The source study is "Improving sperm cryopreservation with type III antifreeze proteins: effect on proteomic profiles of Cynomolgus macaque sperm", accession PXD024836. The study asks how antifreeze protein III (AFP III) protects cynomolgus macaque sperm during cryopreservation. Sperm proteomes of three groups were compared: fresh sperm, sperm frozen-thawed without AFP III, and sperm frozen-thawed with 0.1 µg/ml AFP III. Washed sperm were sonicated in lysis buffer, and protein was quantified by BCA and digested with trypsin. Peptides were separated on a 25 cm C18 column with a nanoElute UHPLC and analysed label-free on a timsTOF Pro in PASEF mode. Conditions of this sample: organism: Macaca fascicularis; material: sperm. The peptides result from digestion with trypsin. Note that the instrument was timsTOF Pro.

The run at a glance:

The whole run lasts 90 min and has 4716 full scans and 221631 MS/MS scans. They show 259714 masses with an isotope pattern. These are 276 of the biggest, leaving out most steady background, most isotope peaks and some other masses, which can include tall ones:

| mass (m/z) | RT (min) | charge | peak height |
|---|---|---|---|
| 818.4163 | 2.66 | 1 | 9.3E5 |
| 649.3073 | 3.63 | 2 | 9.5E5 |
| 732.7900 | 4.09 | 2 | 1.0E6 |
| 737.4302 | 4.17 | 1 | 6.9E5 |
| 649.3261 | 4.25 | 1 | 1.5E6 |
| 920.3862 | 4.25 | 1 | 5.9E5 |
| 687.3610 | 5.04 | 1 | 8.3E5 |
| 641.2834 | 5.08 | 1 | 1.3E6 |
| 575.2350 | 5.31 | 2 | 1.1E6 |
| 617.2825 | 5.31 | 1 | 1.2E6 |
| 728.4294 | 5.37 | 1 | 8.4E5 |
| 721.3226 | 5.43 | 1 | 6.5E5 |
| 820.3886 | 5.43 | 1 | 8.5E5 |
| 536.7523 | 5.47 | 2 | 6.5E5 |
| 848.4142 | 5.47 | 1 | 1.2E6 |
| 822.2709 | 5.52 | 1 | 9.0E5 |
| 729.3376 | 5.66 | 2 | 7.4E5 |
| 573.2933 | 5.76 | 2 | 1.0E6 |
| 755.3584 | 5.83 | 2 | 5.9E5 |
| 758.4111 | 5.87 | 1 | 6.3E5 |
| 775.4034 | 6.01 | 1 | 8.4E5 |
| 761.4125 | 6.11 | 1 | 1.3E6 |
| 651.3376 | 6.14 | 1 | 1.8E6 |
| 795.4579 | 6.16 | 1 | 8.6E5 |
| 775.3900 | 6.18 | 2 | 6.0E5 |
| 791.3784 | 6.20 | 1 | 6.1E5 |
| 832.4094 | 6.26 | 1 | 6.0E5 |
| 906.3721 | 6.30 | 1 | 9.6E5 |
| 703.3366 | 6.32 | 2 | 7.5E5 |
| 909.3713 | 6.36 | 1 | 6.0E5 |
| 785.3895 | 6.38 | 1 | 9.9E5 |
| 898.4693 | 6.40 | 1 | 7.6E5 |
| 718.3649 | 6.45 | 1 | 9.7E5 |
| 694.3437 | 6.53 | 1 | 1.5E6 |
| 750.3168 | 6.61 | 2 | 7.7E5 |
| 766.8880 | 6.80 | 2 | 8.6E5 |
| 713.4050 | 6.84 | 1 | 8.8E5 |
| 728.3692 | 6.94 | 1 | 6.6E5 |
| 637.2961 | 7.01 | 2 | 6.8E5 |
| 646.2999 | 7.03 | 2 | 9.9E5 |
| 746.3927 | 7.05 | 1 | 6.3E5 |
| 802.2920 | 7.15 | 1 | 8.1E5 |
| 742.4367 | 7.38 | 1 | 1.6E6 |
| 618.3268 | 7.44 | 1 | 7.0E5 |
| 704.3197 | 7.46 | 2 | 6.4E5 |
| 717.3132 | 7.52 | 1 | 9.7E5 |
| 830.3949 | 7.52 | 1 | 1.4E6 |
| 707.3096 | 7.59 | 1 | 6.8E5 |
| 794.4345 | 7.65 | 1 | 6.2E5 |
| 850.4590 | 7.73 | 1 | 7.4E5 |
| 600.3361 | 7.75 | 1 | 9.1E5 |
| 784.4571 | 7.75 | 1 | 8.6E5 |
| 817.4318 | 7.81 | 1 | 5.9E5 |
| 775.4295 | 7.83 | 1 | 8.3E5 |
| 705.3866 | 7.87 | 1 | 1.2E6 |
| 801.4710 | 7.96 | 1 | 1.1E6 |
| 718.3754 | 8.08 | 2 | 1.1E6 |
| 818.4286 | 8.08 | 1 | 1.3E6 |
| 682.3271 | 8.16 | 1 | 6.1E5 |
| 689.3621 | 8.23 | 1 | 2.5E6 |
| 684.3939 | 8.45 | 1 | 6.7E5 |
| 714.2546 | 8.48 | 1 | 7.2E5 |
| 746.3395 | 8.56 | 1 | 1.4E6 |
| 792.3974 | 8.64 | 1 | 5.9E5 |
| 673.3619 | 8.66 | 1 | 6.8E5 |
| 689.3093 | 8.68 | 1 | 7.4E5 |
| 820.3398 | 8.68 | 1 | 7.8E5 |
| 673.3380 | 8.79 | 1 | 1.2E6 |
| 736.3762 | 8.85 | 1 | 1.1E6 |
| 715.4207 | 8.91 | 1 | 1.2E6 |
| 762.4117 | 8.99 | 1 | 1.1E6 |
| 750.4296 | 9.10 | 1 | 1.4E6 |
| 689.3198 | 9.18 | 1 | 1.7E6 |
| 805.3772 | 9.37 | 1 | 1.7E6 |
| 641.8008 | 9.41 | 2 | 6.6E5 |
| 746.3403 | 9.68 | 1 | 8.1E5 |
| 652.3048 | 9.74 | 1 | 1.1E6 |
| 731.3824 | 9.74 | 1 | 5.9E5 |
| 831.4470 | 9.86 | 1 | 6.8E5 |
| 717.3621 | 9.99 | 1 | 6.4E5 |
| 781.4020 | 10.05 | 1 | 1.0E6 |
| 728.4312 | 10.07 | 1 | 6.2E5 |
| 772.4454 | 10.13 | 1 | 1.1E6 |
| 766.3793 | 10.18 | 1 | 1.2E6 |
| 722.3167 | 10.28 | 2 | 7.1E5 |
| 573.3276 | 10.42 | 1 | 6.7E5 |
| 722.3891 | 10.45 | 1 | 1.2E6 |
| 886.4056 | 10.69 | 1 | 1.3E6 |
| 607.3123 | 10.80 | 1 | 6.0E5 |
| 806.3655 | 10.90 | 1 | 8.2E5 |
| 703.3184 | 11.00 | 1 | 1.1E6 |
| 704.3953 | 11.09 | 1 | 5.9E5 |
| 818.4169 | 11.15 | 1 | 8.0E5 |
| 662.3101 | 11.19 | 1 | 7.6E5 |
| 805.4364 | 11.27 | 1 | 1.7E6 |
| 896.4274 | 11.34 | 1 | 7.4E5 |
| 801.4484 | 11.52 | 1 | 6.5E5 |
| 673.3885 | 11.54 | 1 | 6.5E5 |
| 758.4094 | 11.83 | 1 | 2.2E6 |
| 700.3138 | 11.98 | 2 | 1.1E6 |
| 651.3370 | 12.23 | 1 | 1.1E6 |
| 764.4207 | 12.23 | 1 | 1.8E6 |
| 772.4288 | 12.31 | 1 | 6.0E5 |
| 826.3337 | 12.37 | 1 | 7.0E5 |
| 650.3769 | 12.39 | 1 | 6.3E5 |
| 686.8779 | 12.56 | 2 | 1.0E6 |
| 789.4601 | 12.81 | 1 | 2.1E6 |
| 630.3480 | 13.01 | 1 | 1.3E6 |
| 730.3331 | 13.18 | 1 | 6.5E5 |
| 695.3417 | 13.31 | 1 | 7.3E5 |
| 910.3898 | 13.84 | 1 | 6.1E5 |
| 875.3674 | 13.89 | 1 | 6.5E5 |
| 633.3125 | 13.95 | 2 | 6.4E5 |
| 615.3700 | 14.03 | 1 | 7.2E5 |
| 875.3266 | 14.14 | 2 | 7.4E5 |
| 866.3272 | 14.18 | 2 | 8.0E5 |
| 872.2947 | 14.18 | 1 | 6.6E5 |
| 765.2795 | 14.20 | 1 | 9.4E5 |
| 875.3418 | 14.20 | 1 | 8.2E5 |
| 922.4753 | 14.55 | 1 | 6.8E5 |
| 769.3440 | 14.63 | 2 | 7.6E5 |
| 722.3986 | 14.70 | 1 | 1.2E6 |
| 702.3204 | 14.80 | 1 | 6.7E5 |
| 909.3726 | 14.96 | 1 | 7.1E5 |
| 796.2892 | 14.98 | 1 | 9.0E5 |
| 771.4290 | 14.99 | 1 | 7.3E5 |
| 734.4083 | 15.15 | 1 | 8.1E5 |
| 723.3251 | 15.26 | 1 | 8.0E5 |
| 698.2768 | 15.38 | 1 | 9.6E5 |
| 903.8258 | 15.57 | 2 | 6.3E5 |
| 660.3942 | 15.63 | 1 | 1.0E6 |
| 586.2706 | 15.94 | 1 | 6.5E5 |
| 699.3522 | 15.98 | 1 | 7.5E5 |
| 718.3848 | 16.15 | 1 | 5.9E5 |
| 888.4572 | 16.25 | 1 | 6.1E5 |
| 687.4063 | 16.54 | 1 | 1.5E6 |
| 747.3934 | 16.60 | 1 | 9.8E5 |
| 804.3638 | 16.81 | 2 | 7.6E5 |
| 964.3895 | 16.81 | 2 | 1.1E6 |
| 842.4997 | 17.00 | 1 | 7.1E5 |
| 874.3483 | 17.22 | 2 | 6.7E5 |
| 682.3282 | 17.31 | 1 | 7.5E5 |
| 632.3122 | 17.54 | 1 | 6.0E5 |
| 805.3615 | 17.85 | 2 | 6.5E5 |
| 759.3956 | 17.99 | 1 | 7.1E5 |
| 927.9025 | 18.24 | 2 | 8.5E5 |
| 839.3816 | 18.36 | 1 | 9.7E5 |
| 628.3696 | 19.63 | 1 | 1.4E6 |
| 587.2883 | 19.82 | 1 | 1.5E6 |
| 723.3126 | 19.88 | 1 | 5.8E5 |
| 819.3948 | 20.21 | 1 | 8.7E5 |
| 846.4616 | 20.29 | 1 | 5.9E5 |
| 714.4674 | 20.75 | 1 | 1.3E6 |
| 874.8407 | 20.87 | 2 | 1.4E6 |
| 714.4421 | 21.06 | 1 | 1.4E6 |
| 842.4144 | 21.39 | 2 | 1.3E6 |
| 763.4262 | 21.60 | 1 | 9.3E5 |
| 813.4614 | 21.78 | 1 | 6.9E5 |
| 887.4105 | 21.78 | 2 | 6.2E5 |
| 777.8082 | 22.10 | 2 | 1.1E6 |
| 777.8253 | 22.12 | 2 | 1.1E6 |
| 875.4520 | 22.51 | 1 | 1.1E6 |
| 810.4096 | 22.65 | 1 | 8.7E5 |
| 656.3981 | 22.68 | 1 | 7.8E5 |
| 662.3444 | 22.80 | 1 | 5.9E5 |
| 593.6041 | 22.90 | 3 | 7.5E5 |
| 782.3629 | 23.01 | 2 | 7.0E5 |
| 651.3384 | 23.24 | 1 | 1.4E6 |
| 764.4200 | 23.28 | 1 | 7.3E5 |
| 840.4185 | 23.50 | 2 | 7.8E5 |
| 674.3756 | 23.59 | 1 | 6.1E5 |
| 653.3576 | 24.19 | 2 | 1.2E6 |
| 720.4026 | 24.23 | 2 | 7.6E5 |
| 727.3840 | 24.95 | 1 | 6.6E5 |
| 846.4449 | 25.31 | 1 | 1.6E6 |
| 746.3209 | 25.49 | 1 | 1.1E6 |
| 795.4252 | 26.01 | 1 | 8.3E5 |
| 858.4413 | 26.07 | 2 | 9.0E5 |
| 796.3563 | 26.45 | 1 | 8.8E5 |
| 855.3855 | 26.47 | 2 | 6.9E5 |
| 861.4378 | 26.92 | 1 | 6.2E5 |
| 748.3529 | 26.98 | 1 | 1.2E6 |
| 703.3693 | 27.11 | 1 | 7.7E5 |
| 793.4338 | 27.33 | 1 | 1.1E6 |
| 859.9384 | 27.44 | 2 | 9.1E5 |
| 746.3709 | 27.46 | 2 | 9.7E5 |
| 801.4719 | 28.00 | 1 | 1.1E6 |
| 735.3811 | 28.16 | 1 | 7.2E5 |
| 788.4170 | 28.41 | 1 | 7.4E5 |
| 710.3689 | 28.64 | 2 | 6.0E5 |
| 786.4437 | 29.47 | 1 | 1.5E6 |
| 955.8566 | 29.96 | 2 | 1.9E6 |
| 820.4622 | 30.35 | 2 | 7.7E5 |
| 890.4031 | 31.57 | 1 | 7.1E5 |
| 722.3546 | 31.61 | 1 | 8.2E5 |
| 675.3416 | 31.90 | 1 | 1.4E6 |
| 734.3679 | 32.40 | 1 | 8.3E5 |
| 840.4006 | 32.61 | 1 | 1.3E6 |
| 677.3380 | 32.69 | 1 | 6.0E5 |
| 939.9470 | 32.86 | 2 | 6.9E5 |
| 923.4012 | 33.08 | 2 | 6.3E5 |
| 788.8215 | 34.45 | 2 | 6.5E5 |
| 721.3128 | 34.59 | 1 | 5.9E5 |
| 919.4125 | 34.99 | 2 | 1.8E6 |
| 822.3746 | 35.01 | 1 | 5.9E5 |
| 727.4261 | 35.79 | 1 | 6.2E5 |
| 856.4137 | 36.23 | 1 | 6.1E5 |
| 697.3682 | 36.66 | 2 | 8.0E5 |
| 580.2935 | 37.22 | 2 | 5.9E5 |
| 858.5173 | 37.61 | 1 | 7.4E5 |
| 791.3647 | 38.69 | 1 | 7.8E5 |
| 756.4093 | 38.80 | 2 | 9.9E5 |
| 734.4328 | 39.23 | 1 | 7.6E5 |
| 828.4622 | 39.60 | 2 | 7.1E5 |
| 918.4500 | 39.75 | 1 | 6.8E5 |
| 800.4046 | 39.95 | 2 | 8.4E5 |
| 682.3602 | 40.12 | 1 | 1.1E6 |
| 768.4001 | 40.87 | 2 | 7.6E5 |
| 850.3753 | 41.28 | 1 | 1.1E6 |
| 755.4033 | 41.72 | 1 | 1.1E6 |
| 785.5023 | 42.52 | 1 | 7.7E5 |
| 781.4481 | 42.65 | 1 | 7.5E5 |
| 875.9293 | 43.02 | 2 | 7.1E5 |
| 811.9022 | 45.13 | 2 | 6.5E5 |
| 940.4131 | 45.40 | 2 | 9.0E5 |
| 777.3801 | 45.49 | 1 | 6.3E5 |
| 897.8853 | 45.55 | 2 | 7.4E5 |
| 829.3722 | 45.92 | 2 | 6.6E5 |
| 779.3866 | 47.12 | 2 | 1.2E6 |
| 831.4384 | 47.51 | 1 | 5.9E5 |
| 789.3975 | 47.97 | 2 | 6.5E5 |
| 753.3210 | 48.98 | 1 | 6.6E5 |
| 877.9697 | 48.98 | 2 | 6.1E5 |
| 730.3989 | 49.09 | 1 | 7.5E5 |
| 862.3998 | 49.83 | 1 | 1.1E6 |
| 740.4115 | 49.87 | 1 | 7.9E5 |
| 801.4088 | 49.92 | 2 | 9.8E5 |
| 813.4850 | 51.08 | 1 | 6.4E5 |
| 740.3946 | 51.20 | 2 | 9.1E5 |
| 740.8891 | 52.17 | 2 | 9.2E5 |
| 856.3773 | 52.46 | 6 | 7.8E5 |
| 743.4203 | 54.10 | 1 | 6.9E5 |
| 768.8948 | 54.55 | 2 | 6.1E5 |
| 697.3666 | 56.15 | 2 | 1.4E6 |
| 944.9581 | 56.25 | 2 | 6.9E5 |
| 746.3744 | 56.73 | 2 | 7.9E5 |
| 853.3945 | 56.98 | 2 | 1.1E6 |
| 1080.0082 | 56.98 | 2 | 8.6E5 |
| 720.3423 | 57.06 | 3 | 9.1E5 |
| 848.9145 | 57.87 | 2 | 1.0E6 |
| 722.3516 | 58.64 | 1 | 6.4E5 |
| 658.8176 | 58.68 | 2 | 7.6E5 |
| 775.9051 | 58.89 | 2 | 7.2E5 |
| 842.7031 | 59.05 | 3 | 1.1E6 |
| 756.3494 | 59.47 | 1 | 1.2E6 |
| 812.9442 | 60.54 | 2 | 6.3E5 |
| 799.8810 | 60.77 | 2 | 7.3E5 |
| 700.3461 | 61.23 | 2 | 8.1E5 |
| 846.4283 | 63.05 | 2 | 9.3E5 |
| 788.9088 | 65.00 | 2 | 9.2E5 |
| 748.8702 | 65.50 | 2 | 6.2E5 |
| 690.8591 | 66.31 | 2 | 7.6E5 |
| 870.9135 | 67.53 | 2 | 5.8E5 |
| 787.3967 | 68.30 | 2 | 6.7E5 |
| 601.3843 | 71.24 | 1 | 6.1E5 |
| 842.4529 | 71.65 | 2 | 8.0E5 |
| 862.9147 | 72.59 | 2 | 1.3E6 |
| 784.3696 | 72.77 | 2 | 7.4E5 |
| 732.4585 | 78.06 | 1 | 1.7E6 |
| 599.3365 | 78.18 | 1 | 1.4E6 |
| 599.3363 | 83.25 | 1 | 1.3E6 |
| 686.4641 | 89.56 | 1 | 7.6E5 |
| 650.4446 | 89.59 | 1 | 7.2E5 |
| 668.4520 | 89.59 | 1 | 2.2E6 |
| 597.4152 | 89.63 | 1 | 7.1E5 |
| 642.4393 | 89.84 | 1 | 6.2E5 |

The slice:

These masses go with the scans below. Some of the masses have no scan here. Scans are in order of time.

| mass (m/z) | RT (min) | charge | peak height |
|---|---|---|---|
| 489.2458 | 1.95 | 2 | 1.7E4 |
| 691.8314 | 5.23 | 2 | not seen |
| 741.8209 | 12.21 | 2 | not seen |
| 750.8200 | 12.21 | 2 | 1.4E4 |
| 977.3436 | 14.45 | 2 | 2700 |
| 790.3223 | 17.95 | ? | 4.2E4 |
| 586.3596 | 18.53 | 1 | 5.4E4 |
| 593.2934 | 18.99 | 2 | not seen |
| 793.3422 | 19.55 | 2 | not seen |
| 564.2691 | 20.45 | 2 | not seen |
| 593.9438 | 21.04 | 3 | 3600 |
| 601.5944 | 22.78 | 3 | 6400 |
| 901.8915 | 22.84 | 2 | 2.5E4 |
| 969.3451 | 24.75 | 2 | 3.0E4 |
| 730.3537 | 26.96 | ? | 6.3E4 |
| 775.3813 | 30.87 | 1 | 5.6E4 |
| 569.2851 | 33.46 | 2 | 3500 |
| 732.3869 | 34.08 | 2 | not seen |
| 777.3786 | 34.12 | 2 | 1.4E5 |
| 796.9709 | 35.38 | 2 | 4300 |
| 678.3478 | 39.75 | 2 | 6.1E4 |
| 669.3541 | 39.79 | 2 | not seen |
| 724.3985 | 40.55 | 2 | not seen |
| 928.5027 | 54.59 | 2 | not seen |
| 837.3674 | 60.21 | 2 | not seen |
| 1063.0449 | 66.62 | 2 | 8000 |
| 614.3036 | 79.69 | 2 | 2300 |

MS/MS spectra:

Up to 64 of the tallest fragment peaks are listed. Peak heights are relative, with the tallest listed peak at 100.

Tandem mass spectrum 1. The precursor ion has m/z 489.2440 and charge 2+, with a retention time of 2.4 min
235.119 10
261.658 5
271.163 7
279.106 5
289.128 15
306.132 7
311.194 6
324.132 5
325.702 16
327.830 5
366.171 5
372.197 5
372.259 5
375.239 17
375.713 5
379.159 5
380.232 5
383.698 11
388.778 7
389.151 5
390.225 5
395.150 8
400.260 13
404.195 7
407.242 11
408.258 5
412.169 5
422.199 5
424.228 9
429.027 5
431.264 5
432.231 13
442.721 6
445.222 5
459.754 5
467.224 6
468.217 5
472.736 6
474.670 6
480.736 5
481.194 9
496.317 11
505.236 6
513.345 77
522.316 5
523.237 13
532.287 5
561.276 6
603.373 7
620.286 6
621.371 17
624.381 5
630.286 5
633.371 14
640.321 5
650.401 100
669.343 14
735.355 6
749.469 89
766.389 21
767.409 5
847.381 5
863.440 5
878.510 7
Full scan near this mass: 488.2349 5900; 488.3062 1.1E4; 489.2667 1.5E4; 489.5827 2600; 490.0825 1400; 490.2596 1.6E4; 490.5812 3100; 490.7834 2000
Peptide matches:
1) NPPHC(+57.02)KPK, 80%
Annotation: y3 (372.259), y6(2+) (383.698), y7(2+) (432.231), precursor-NH3(2+) (480.736), y4 (532.287), y5 (669.343), y6 (766.389), y7 (863.440)

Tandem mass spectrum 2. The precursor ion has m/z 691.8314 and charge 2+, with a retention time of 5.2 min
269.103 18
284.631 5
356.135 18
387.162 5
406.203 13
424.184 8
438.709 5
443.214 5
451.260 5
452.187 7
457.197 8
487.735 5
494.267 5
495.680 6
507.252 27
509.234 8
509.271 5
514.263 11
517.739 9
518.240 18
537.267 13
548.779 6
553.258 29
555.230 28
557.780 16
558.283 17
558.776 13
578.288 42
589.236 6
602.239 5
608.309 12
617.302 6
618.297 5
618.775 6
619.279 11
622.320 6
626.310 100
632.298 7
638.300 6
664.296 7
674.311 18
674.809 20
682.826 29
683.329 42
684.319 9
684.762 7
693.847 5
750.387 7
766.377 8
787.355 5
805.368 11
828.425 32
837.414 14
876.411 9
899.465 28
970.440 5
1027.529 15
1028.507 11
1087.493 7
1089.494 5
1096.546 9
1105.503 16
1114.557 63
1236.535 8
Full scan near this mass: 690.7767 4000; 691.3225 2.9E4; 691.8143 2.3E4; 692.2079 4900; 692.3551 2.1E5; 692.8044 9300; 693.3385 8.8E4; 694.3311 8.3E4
Peptide matches:
1) MHSQAHLATGAMK, 99%
Annotation: b2 (269.103), b3 (356.135), y8-NH3(2+) (406.203), b8(2+) (438.709), y5 (507.252), b10-NH3(2+) (509.234), y10(2+) (514.263), b10(2+) (517.739), y11-H2O(2+) (548.779), b11(2+) (553.258), b5 (555.230), y11(2+) (557.780), y11(2+) iso1 (558.283), y6 (578.288), y12-H2O(2+) (617.302), b12(2+) (618.775), y12(2+) (626.310), precursor-H2O(2+) (682.826), precursor-H2O(2+) iso1 (683.329), b7-H2O (787.355), b7 (805.368), y8 (828.425), b8 (876.411), y9 (899.465), y10 (1027.529), b11-H2O (1087.493), y11-H2O (1096.546), b11 (1105.503), y11 (1114.557), b12 (1236.535)

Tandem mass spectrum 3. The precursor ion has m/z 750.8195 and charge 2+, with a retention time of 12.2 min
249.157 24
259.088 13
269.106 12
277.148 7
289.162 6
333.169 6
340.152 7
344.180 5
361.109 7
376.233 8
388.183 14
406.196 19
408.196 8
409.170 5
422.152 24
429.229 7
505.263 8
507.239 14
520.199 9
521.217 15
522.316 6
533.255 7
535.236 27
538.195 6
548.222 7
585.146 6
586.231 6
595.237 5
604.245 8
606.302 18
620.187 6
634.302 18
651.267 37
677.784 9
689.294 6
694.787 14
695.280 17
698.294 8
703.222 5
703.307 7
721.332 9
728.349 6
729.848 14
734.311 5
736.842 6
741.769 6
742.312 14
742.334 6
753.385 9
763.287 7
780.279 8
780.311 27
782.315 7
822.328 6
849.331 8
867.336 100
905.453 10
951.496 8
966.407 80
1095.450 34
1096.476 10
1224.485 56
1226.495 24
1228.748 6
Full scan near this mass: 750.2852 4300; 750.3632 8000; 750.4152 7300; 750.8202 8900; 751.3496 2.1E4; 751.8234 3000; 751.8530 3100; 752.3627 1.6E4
Peptide matches:
1) LYEEVSEC(+57.02)ENTK, 99%
Annotation: a2 (249.157), EE internal (259.088), b2 (277.148), b3-H2O (388.183), b3 (406.196), YEE internal (422.152), a4 (507.239), YEEV internal (521.217), b4 (535.236), y9(2+) (548.222), y10-NH3(2+) (604.245), a5 (606.302), b5 (634.302), y5 (651.267), b6 (721.332), precursor-NH3(2+) (742.312), y6-NH3 (763.287), y6 (780.311), y7-H2O (849.331), y7 (867.336), y8 (966.407), y9 (1095.450), y10 (1224.485)

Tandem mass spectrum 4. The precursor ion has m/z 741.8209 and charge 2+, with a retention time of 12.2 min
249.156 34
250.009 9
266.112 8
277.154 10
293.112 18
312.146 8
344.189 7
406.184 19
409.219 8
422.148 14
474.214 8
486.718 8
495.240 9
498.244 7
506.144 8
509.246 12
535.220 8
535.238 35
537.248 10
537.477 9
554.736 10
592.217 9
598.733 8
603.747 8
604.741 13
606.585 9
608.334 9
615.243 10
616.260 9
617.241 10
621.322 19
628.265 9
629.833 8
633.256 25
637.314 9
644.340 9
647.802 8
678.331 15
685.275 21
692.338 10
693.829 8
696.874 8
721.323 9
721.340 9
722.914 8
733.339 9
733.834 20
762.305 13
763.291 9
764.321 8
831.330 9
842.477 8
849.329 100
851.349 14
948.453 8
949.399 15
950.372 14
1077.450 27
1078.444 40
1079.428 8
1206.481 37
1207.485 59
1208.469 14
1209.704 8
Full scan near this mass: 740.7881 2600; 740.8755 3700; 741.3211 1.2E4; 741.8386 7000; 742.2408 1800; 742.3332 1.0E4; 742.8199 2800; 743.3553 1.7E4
Against scan 3, the neutral mass is about 18.00 Da lighter. The peaks in common include that scan's b2, b4 and b6. Moved by the same mass: scan 3's y5 to 633.256, y6 to 762.305, y7 to 849.329, y9 to 1077.450, y10 to 1206.481.
Peptide matches:
1) LYEEVSEC(+57.02)ENT(-18.01)K, 80%
2) LYEEVSEC(+57.02)E(-18.01)NTK, 10%
The doubt is over which residue is modified.
Annotation (first sequence): a2 (249.156), b2 (277.154), y3 (344.189), b4 (535.238), y10(2+) (603.747), y5-H2O (615.243), y5 (633.256), y11(2+) (685.275), b6 (721.340), y6 (762.305), y7-H2O (831.330), y7 (849.329), y9 (1077.450), y10 (1206.481)

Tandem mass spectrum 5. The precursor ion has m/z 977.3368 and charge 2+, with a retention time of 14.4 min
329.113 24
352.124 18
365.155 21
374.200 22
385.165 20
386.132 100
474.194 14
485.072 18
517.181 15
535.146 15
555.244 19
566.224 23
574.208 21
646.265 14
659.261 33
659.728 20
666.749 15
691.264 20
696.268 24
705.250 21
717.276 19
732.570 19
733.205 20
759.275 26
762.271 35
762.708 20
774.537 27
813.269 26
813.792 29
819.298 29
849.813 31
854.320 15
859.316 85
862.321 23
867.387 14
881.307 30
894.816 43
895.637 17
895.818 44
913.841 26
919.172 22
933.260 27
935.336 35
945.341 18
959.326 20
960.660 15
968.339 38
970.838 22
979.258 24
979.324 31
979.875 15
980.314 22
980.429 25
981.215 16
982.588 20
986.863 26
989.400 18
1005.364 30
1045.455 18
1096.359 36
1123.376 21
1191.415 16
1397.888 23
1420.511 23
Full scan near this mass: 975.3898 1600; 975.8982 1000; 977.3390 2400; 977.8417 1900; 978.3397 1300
Peptide matches:
1) GKDTC(+57.02)EEDC(+57.02)PGSTMGYM(+15.99), 99%
Annotation: y2 (329.113), b4-NH3 (385.165), y3 (386.132), PGSTM internal (474.194), y4 (517.181), b12-H2O(2+) (659.728), b6 (691.264), y6 (705.250), y7 (762.271), y8 (859.316), b16(2+) (894.816), b8 (935.336), precursor-CH4SO(2+) (945.341), precursor-H2O(2+) (968.339), b13-NH3 (1420.511)

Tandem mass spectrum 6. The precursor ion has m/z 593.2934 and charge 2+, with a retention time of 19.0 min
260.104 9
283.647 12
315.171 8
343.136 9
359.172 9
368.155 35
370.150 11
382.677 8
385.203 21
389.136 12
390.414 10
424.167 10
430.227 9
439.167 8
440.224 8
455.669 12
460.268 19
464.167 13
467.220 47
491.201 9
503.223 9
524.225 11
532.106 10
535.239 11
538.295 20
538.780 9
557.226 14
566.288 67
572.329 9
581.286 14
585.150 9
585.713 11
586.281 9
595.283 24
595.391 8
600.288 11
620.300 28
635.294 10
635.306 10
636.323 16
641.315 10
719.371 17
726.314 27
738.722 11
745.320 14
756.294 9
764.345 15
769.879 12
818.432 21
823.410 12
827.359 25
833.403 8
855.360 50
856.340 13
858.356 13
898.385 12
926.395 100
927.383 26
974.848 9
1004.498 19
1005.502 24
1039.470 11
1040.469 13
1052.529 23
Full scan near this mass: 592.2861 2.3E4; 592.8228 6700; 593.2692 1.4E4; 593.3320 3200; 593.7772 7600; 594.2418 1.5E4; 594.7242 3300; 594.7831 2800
Peptide matches: unassigned

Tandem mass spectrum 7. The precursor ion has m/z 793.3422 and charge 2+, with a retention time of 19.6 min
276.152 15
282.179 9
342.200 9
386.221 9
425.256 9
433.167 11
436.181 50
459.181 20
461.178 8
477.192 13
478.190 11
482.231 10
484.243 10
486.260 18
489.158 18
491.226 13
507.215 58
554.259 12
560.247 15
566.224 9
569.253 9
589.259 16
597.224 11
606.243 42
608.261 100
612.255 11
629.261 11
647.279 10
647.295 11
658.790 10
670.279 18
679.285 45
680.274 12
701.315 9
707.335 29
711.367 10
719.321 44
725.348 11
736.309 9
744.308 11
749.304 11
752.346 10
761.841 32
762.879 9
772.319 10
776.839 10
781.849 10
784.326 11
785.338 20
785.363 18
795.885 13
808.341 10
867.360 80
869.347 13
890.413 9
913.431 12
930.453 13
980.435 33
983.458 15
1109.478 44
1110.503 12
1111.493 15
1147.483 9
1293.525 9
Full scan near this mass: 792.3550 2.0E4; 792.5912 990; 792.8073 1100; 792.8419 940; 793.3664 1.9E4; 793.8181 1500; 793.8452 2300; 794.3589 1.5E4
Peptide matches:
1) VETM(+15.99)ELC(+57.02)VTAC(+57.02)EK, 99%
Annotation: y2 (276.152), y3 (436.181), b4-H2O (459.181), b4 (477.192), y4 (507.215), b5 (606.243), y5 (608.261), y11-H2O(2+) (670.279), y11(2+) (679.285), b6-H2O (701.315), y6 (707.335), b6 (719.321), precursor-H2O(2+) (784.326), y7 (867.360), y8 (980.435), y9 (1109.478)

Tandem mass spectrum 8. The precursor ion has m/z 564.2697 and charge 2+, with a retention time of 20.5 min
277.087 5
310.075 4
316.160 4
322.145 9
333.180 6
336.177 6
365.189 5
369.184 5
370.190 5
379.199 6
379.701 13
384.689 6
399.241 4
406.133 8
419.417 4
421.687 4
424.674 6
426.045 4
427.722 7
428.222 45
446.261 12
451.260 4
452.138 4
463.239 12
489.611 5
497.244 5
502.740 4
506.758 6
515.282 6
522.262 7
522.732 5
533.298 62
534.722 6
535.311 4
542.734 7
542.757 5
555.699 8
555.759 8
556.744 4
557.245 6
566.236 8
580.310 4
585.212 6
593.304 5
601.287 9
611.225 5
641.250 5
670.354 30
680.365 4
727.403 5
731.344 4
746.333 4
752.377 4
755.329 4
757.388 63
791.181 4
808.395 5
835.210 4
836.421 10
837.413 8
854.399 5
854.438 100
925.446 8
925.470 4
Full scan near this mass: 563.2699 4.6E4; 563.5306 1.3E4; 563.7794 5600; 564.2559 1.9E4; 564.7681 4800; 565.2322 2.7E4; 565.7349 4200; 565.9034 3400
Peptide matches:
1) DSAPSHSISAR, 99%
Annotation: y3-NH3 (316.160), PSH internal (322.145), y3 (333.180), y7-H2O(2+) (370.190), y7(2+) (379.199), y8(2+) (427.722), y4 (446.261), y9(2+) (463.239), y10(2+) (506.758), y5-H2O (515.282), PSHSI internal (522.262), y5 (533.298), precursor-NH3(2+) (555.759), y6 (670.354), y7 (757.388), y8-H2O (836.421), y8-NH3 (837.413), y8 (854.438), y9 (925.470)

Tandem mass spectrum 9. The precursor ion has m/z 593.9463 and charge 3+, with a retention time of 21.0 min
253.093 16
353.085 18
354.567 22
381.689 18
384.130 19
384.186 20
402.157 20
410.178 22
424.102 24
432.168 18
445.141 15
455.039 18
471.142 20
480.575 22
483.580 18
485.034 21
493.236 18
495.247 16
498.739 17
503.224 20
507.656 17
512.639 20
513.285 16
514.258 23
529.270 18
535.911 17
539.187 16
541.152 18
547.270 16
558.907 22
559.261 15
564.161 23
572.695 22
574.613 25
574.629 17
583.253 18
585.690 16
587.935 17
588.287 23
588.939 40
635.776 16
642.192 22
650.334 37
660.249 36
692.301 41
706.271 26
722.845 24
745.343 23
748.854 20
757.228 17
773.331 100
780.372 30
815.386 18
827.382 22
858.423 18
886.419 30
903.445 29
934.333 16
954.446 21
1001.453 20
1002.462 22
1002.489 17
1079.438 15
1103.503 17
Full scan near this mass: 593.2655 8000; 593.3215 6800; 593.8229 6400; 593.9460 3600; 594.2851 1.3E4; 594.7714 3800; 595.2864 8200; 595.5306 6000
Peptide matches:
1) DTDRDGIINMHDLHK, 70%
Annotation: y6-H2O(2+) (381.689), MHD internal (384.130), y12(3+) (483.580), y4-NH3 (495.247), precursor-H2O(3+) (587.935), b6 (660.249), b12(2+) (692.301), a7 (745.343), b7 (773.331), y6 (780.372), a8 (858.423), b8 (886.419)

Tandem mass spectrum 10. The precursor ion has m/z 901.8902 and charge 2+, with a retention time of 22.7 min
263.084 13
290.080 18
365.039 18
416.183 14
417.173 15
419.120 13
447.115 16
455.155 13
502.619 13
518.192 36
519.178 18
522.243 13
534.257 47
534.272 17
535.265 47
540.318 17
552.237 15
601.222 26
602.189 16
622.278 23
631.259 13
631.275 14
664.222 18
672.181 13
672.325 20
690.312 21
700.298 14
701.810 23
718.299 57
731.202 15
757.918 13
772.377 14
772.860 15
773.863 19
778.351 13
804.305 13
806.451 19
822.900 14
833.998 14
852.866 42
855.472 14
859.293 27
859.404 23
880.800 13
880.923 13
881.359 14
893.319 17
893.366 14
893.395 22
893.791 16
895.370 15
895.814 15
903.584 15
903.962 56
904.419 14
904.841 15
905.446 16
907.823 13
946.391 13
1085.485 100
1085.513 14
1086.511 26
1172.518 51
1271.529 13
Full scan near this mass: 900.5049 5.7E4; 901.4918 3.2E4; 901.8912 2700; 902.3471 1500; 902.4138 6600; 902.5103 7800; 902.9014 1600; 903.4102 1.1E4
Peptide matches:
1) VC(+57.02)EELSPESTHPDFR, 90%
Annotation: C(+57.02)EE internal (419.120), b4 (518.192), y9-H2O(2+) (534.257), y4 (534.272), b5 (631.275), a6 (690.312), b6-H2O (700.298), b6 (718.299), y6 (772.377), y7 (859.404), precursor-NH3(2+) (893.395), y9 (1085.513), y10 (1172.518)

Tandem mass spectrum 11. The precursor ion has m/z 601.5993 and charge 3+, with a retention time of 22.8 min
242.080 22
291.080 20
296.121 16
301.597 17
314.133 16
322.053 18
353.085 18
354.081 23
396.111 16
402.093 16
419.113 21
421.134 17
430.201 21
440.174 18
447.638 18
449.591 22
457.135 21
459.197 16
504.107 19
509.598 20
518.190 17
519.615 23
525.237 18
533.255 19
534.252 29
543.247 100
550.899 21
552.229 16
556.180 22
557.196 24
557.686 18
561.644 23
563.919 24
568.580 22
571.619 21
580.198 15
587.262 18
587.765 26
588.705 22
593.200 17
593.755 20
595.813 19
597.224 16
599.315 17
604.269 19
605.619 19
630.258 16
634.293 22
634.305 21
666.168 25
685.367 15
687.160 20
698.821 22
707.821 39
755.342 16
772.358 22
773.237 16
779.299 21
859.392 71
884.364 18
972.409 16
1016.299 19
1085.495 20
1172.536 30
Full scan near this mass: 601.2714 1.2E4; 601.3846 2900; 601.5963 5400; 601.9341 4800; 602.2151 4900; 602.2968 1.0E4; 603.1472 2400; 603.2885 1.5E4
Same neutral mass as scan 10, at another charge and at about the same time. Shared peaks include that scan's b4, y7, y9 and y10.
Peptide matches:
1) VC(+57.02)EELSPESTHPDFR, 90%
Annotation: SPE-H2O internal (296.121), SPE internal (314.133), y7(2+) (430.201), b4 (518.190), y9-H2O(2+) (534.252), y9(2+) (543.247), y14(3+) (568.580), y11-H2O(2+) (634.305), y12-H2O(2+) (698.821), y12(2+) (707.821), y6-NH3 (755.342), y13(2+) (772.358), y7 (859.392), y9 (1085.495), y10 (1172.536)

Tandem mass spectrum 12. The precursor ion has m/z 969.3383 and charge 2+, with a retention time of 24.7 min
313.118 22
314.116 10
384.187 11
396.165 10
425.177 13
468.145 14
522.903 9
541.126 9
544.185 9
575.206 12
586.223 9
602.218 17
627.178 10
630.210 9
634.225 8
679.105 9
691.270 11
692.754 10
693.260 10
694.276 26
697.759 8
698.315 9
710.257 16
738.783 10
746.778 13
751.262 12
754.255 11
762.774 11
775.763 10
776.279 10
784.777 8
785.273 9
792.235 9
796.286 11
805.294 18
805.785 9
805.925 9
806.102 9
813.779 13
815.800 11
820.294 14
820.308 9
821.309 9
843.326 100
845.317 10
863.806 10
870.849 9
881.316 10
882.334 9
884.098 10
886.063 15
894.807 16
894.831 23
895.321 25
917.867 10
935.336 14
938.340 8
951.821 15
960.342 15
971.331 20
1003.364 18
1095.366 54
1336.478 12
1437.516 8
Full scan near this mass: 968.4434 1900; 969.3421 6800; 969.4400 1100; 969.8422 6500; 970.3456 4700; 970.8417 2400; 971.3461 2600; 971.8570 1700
Against scan 5, the neutral mass is about 16.00 Da lighter. Recurring here: that scan's b6, b8 and b16(2+). Shifted by that mass: that scan's y2 to 313.118, y8 to 843.326.
Peptide matches:
1) GKDTC(+57.02)EEDC(+57.02)PGSTMGYM, 99%
Annotation: y2 (313.118), b4-H2O (384.187), y5 (602.218), b6 (691.270), b13-H2O(2+) (710.257), b14-H2O(2+) (775.763), b14-NH3(2+) (776.279), b14(2+) (784.777), b14(2+) iso1 (785.273), b7 (820.308), b7 iso1 (821.309), y8 (843.326), b16(2+) (894.831), b8 (935.336), precursor-H2O(2+) (960.342), y9 (1003.364), b9 (1095.366), b12 (1336.478), b13 (1437.516)

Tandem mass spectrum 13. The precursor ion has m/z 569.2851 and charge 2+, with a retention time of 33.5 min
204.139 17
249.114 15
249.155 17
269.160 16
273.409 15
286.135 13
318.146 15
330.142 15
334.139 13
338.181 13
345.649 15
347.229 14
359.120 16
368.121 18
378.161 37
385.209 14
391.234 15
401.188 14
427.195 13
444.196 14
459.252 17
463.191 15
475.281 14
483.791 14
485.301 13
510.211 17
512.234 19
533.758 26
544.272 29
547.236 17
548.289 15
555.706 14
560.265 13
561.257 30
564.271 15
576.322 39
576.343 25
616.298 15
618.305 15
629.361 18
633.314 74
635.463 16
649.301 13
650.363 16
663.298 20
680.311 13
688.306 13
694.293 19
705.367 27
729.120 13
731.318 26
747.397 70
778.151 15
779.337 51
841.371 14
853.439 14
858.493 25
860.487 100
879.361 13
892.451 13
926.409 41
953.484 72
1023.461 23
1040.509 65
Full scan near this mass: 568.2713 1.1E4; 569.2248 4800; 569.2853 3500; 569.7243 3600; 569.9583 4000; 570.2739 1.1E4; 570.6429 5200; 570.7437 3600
Peptide matches:
1) PSTFETQSIK, 80%
2) PSTFETQSLK, 20%
These differ only by I and L, which have the same mass.
Annotation (first sequence): b3 (286.135), y3 (347.229), y4 (475.281), y5 (576.343), b6 (663.298), y6 (705.367), y8 (953.484), y9 (1040.509)

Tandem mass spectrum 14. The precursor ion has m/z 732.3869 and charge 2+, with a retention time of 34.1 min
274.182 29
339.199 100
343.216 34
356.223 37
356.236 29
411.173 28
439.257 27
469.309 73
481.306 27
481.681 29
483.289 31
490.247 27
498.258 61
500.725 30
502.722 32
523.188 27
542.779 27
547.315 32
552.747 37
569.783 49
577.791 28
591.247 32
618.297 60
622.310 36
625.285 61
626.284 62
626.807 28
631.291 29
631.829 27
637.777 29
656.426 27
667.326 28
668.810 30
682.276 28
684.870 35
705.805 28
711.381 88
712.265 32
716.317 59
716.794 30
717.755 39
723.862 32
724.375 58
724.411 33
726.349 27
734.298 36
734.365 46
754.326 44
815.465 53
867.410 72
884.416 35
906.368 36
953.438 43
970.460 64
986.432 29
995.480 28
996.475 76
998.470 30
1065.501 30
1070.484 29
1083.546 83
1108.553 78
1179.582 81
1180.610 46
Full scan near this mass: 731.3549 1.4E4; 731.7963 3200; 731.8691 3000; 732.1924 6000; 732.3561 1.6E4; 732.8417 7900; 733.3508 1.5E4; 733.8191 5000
Peptide matches:
1) IK(+43.01)AIQLEYSEAR, 65%
2) (+43.01)-IKAIQLEYSEAR, 25%
The doubt is over which residue is modified.
Annotation (first sequence): b3-NH3 (339.199), b3 (356.223), b4 (469.309), y5 (625.285), y11-NH3(2+) (667.326), precursor-NH3(2+) (723.862), y6 (754.326), y7 (867.410), y8 (995.480), y9 (1108.553), y10 (1179.582)

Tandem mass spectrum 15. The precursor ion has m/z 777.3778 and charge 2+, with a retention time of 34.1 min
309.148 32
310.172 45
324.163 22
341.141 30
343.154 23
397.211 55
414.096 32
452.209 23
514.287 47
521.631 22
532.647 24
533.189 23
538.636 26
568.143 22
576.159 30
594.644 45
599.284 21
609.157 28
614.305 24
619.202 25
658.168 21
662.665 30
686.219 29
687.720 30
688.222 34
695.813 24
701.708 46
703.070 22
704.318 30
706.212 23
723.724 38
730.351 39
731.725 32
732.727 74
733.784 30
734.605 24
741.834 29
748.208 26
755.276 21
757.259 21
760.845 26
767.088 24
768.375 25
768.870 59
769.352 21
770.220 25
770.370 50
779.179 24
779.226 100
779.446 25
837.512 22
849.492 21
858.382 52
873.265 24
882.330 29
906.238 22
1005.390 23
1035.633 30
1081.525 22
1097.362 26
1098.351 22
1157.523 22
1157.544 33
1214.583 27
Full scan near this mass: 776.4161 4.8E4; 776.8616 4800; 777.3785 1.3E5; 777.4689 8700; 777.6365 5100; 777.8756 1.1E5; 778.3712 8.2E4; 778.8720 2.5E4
Peptide matches: not identified

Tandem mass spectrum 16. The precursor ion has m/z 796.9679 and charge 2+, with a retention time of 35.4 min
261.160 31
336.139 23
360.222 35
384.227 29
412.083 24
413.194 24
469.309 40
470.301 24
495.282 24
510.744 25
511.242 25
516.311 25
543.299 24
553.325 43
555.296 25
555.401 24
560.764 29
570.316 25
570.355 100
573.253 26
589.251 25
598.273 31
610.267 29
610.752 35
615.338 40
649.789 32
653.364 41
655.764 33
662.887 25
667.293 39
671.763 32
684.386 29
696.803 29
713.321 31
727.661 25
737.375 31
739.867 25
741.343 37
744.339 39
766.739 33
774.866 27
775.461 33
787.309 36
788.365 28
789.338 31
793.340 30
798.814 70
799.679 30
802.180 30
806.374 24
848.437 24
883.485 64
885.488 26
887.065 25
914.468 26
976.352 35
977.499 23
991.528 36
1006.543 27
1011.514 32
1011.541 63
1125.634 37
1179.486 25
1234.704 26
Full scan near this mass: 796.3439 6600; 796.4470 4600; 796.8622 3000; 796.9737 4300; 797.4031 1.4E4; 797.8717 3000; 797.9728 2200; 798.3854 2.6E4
Peptide matches:
1) IIAK(+43.01)IQGANAPLVNK, 40%
Annotation: y2 (261.160), y3 (360.222), b4 (469.309), y5-NH3 (553.325), y5 (570.355), y9 (883.485), b10-NH3 (1006.543), y10 (1011.541)

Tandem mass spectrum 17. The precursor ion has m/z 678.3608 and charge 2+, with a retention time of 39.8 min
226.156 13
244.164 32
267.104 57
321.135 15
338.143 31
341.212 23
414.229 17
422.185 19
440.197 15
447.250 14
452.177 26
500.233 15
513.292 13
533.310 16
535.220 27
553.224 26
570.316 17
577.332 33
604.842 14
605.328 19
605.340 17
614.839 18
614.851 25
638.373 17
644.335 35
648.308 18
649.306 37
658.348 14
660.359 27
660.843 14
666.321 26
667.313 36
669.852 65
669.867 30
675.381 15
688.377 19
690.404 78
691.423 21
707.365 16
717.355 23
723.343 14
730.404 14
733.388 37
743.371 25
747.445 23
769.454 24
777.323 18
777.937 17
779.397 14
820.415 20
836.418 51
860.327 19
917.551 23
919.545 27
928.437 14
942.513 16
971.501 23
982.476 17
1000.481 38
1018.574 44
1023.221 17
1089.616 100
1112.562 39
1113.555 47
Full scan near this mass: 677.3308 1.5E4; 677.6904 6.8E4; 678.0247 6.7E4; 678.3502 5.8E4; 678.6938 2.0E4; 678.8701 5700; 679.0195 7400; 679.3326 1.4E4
Peptide matches:
1) EHATNLLGYLPK, 99%
Annotation: y2 (244.164), b2 (267.104), b3 (338.143), b5-H2O (535.220), b5 (553.224), y5 (577.332), y11-H2O(2+) (604.842), b11(2+) (605.328), y11-NH3(2+) (605.340), b6-H2O (648.308), b6-NH3 (649.306), b6 (666.321), precursor-NH3(2+) (669.852), y6 (690.404), b7 (779.397), b8 (836.418), y8 (917.551), b9-NH3 (982.476), y9 (1018.574), y10 (1089.616), b10 (1112.562)

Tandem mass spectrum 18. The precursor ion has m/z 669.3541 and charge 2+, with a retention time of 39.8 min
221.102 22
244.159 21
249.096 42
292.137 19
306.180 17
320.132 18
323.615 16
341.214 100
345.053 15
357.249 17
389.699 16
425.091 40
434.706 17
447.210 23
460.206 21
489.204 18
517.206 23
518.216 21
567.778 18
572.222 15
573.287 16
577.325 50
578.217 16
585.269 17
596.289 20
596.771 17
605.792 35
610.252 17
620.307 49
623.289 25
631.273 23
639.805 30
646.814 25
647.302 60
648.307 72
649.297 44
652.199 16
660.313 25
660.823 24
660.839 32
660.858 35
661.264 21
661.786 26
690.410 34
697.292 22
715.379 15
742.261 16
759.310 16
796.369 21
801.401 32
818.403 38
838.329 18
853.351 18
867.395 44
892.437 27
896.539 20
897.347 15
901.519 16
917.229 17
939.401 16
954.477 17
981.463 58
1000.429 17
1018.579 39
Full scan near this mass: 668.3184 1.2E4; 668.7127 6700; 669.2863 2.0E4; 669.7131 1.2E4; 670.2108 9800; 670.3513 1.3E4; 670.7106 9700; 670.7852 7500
Peptide matches: unidentified

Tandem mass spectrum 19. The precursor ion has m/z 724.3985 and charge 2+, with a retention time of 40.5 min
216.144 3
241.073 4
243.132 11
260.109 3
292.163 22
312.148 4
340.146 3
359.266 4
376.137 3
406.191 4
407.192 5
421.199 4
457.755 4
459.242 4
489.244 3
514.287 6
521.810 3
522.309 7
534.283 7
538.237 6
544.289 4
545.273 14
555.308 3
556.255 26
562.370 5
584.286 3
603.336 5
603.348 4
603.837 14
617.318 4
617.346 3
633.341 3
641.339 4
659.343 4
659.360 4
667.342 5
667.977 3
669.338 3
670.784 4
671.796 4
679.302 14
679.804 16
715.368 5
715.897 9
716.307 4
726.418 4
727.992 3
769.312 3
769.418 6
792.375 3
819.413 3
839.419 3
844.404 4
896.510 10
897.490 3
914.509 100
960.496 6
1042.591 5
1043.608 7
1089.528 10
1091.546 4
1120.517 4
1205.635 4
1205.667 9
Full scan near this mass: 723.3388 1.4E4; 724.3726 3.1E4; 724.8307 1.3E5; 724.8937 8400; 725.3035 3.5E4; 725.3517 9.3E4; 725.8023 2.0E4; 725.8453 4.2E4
Peptide matches:
1) LEYKPTVEEIVK, 99%
Annotation: b2 (243.132), YK internal (292.163), y3 (359.266), b3 (406.191), y8(2+) (457.755), y9(2+) (521.810), b4 (534.283), b9(2+) (545.273), PTVEE internal (556.255), y10(2+) (603.348), y5 (617.346), y11-NH3(2+) (659.343), PTVEEI internal (669.338), b6-NH3 (715.368), precursor-NH3(2+) (715.897), y8-H2O (896.510), y8-NH3 (897.490), y8 (914.509), b8 (960.496), y9 (1042.591), b9 (1089.528), y10 (1205.667)

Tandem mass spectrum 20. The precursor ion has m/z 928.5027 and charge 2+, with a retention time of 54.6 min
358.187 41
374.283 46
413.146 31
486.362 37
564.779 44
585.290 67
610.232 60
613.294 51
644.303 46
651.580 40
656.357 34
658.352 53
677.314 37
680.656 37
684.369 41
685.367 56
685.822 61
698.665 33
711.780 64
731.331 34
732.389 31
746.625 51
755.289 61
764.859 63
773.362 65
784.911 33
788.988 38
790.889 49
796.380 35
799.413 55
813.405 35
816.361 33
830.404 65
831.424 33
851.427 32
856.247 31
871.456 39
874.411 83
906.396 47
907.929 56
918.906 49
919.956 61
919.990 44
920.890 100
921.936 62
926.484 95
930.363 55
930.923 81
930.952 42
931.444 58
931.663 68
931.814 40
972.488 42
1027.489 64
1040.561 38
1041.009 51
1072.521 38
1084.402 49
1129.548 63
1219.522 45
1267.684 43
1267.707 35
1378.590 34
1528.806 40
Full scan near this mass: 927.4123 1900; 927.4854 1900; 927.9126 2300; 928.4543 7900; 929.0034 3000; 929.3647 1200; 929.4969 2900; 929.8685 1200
Peptide matches:
1) GREEIVEDVTQNILLK, 90%
Annotation: y4 (486.362), b10(2+) (564.779), b5 (585.290), b12-NH3(2+) (677.314), b6 (684.369), b12(2+) (685.822), b7-NH3 (796.380), b7 (813.405), precursor-NH3(2+) (919.990), b9 (1027.489)

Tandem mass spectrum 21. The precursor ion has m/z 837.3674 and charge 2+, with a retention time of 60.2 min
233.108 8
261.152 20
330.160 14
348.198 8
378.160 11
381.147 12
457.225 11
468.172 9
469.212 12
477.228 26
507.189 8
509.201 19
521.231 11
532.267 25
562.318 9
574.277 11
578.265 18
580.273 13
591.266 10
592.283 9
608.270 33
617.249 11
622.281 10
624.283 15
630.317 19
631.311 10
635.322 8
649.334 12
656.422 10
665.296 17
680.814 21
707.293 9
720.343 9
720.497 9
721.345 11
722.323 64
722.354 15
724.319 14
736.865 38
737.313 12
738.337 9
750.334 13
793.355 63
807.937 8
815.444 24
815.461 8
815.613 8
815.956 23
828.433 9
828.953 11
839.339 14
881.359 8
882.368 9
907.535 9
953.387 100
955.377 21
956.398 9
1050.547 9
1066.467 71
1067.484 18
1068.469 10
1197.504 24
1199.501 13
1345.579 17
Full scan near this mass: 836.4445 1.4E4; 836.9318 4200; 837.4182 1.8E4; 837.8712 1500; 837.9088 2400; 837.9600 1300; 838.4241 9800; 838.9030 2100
Peptide matches:
1) VTEFMLC(+57.02)AGSWMGGK, 99%
Annotation: y3 (261.152), b3 (330.160), TEF internal (378.160), b4 (477.228), TEFM internal (509.201), y5 (578.265), a5 (580.273), b5 (608.270), y6 (665.296), b6 (721.345), y7 (722.323), y13(2+) (737.313), y8 (793.355), y9 (953.387), y10 (1066.467), y11 (1197.504)

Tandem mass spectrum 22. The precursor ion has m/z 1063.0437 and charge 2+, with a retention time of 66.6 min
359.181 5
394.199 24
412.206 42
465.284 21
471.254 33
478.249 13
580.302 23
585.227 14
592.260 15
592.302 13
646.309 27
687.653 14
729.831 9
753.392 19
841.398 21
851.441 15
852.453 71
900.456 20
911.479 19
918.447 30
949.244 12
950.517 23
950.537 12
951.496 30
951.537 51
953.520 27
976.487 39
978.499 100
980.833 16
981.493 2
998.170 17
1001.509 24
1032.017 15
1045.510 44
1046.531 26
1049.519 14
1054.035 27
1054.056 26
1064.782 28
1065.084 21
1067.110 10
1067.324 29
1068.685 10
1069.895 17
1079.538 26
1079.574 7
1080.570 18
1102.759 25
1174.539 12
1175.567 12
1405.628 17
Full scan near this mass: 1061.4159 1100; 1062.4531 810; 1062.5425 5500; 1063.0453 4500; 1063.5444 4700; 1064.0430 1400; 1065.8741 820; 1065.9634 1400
Peptide matches: unidentified

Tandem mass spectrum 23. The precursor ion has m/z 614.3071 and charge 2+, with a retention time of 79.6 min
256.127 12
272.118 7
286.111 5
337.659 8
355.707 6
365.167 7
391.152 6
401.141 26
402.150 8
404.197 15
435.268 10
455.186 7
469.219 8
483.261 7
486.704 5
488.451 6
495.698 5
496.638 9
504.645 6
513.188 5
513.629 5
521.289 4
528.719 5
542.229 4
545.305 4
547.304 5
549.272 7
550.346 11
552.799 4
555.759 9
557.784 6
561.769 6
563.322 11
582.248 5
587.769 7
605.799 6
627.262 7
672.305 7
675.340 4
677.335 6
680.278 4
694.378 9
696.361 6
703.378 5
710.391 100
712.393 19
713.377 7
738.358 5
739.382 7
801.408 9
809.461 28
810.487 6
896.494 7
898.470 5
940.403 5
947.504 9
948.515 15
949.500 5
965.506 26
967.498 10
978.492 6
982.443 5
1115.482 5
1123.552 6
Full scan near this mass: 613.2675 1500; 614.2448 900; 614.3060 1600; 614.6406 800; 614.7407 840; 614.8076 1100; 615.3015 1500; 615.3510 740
Peptide matches:
1) DFS(-18.01)SVFQFLR, 80%
2) DFSS(-18.01)VFQFLR, 5%
The doubt is over which residue is modified.
Annotation (first sequence): S(-18.01)SV internal (256.127), y5(2+) (355.707), b4-H2O (401.141), y3 (435.268), y8(2+) (483.261), y4 (563.322), precursor-NH3(2+) (605.799), y5 (710.391), y6 (809.461), y7 (896.494), b8 (940.403), y8-H2O (947.504), y8 (965.506)

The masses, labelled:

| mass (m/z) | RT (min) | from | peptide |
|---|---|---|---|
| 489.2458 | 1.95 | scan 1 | NPPHC(+57.02)KPK (uncertain) |
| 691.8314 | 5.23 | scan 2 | MHSQAHLATGAMK |
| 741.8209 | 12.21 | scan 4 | LYEEVSEC(+57.02)ENT(-18.01)K (site uncertain) |
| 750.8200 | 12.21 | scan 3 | LYEEVSEC(+57.02)ENTK |
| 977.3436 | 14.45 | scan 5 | GKDTC(+57.02)EEDC(+57.02)PGSTMGYM(+15.99) |
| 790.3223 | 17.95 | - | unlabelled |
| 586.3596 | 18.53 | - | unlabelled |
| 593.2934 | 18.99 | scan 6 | unlabelled |
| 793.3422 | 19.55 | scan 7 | VETM(+15.99)ELC(+57.02)VTAC(+57.02)EK |
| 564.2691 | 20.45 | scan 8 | DSAPSHSISAR |
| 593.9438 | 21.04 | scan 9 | DTDRDGIINMHDLHK (uncertain) |
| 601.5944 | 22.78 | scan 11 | VC(+57.02)EELSPESTHPDFR |
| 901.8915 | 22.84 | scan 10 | VC(+57.02)EELSPESTHPDFR |
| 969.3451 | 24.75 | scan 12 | GKDTC(+57.02)EEDC(+57.02)PGSTMGYM |
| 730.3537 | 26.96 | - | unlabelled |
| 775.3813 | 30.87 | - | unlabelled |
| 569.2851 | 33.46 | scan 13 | PSTFETQSIK (I or L uncertain) |
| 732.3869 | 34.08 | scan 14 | IK(+43.01)AIQLEYSEAR (site uncertain) |
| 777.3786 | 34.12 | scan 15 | unlabelled |
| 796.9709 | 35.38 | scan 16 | IIAK(+43.01)IQGANAPLVNK (only a guess) |
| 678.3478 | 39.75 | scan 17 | EHATNLLGYLPK |
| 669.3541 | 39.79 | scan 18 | unlabelled |
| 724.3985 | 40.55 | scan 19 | LEYKPTVEEIVK |
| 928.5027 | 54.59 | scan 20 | GREEIVEDVTQNILLK |
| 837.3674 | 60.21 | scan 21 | VTEFMLC(+57.02)AGSWMGGK |
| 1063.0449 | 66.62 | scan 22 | unlabelled |
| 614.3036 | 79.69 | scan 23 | DFS(-18.01)SVFQFLR (site uncertain) |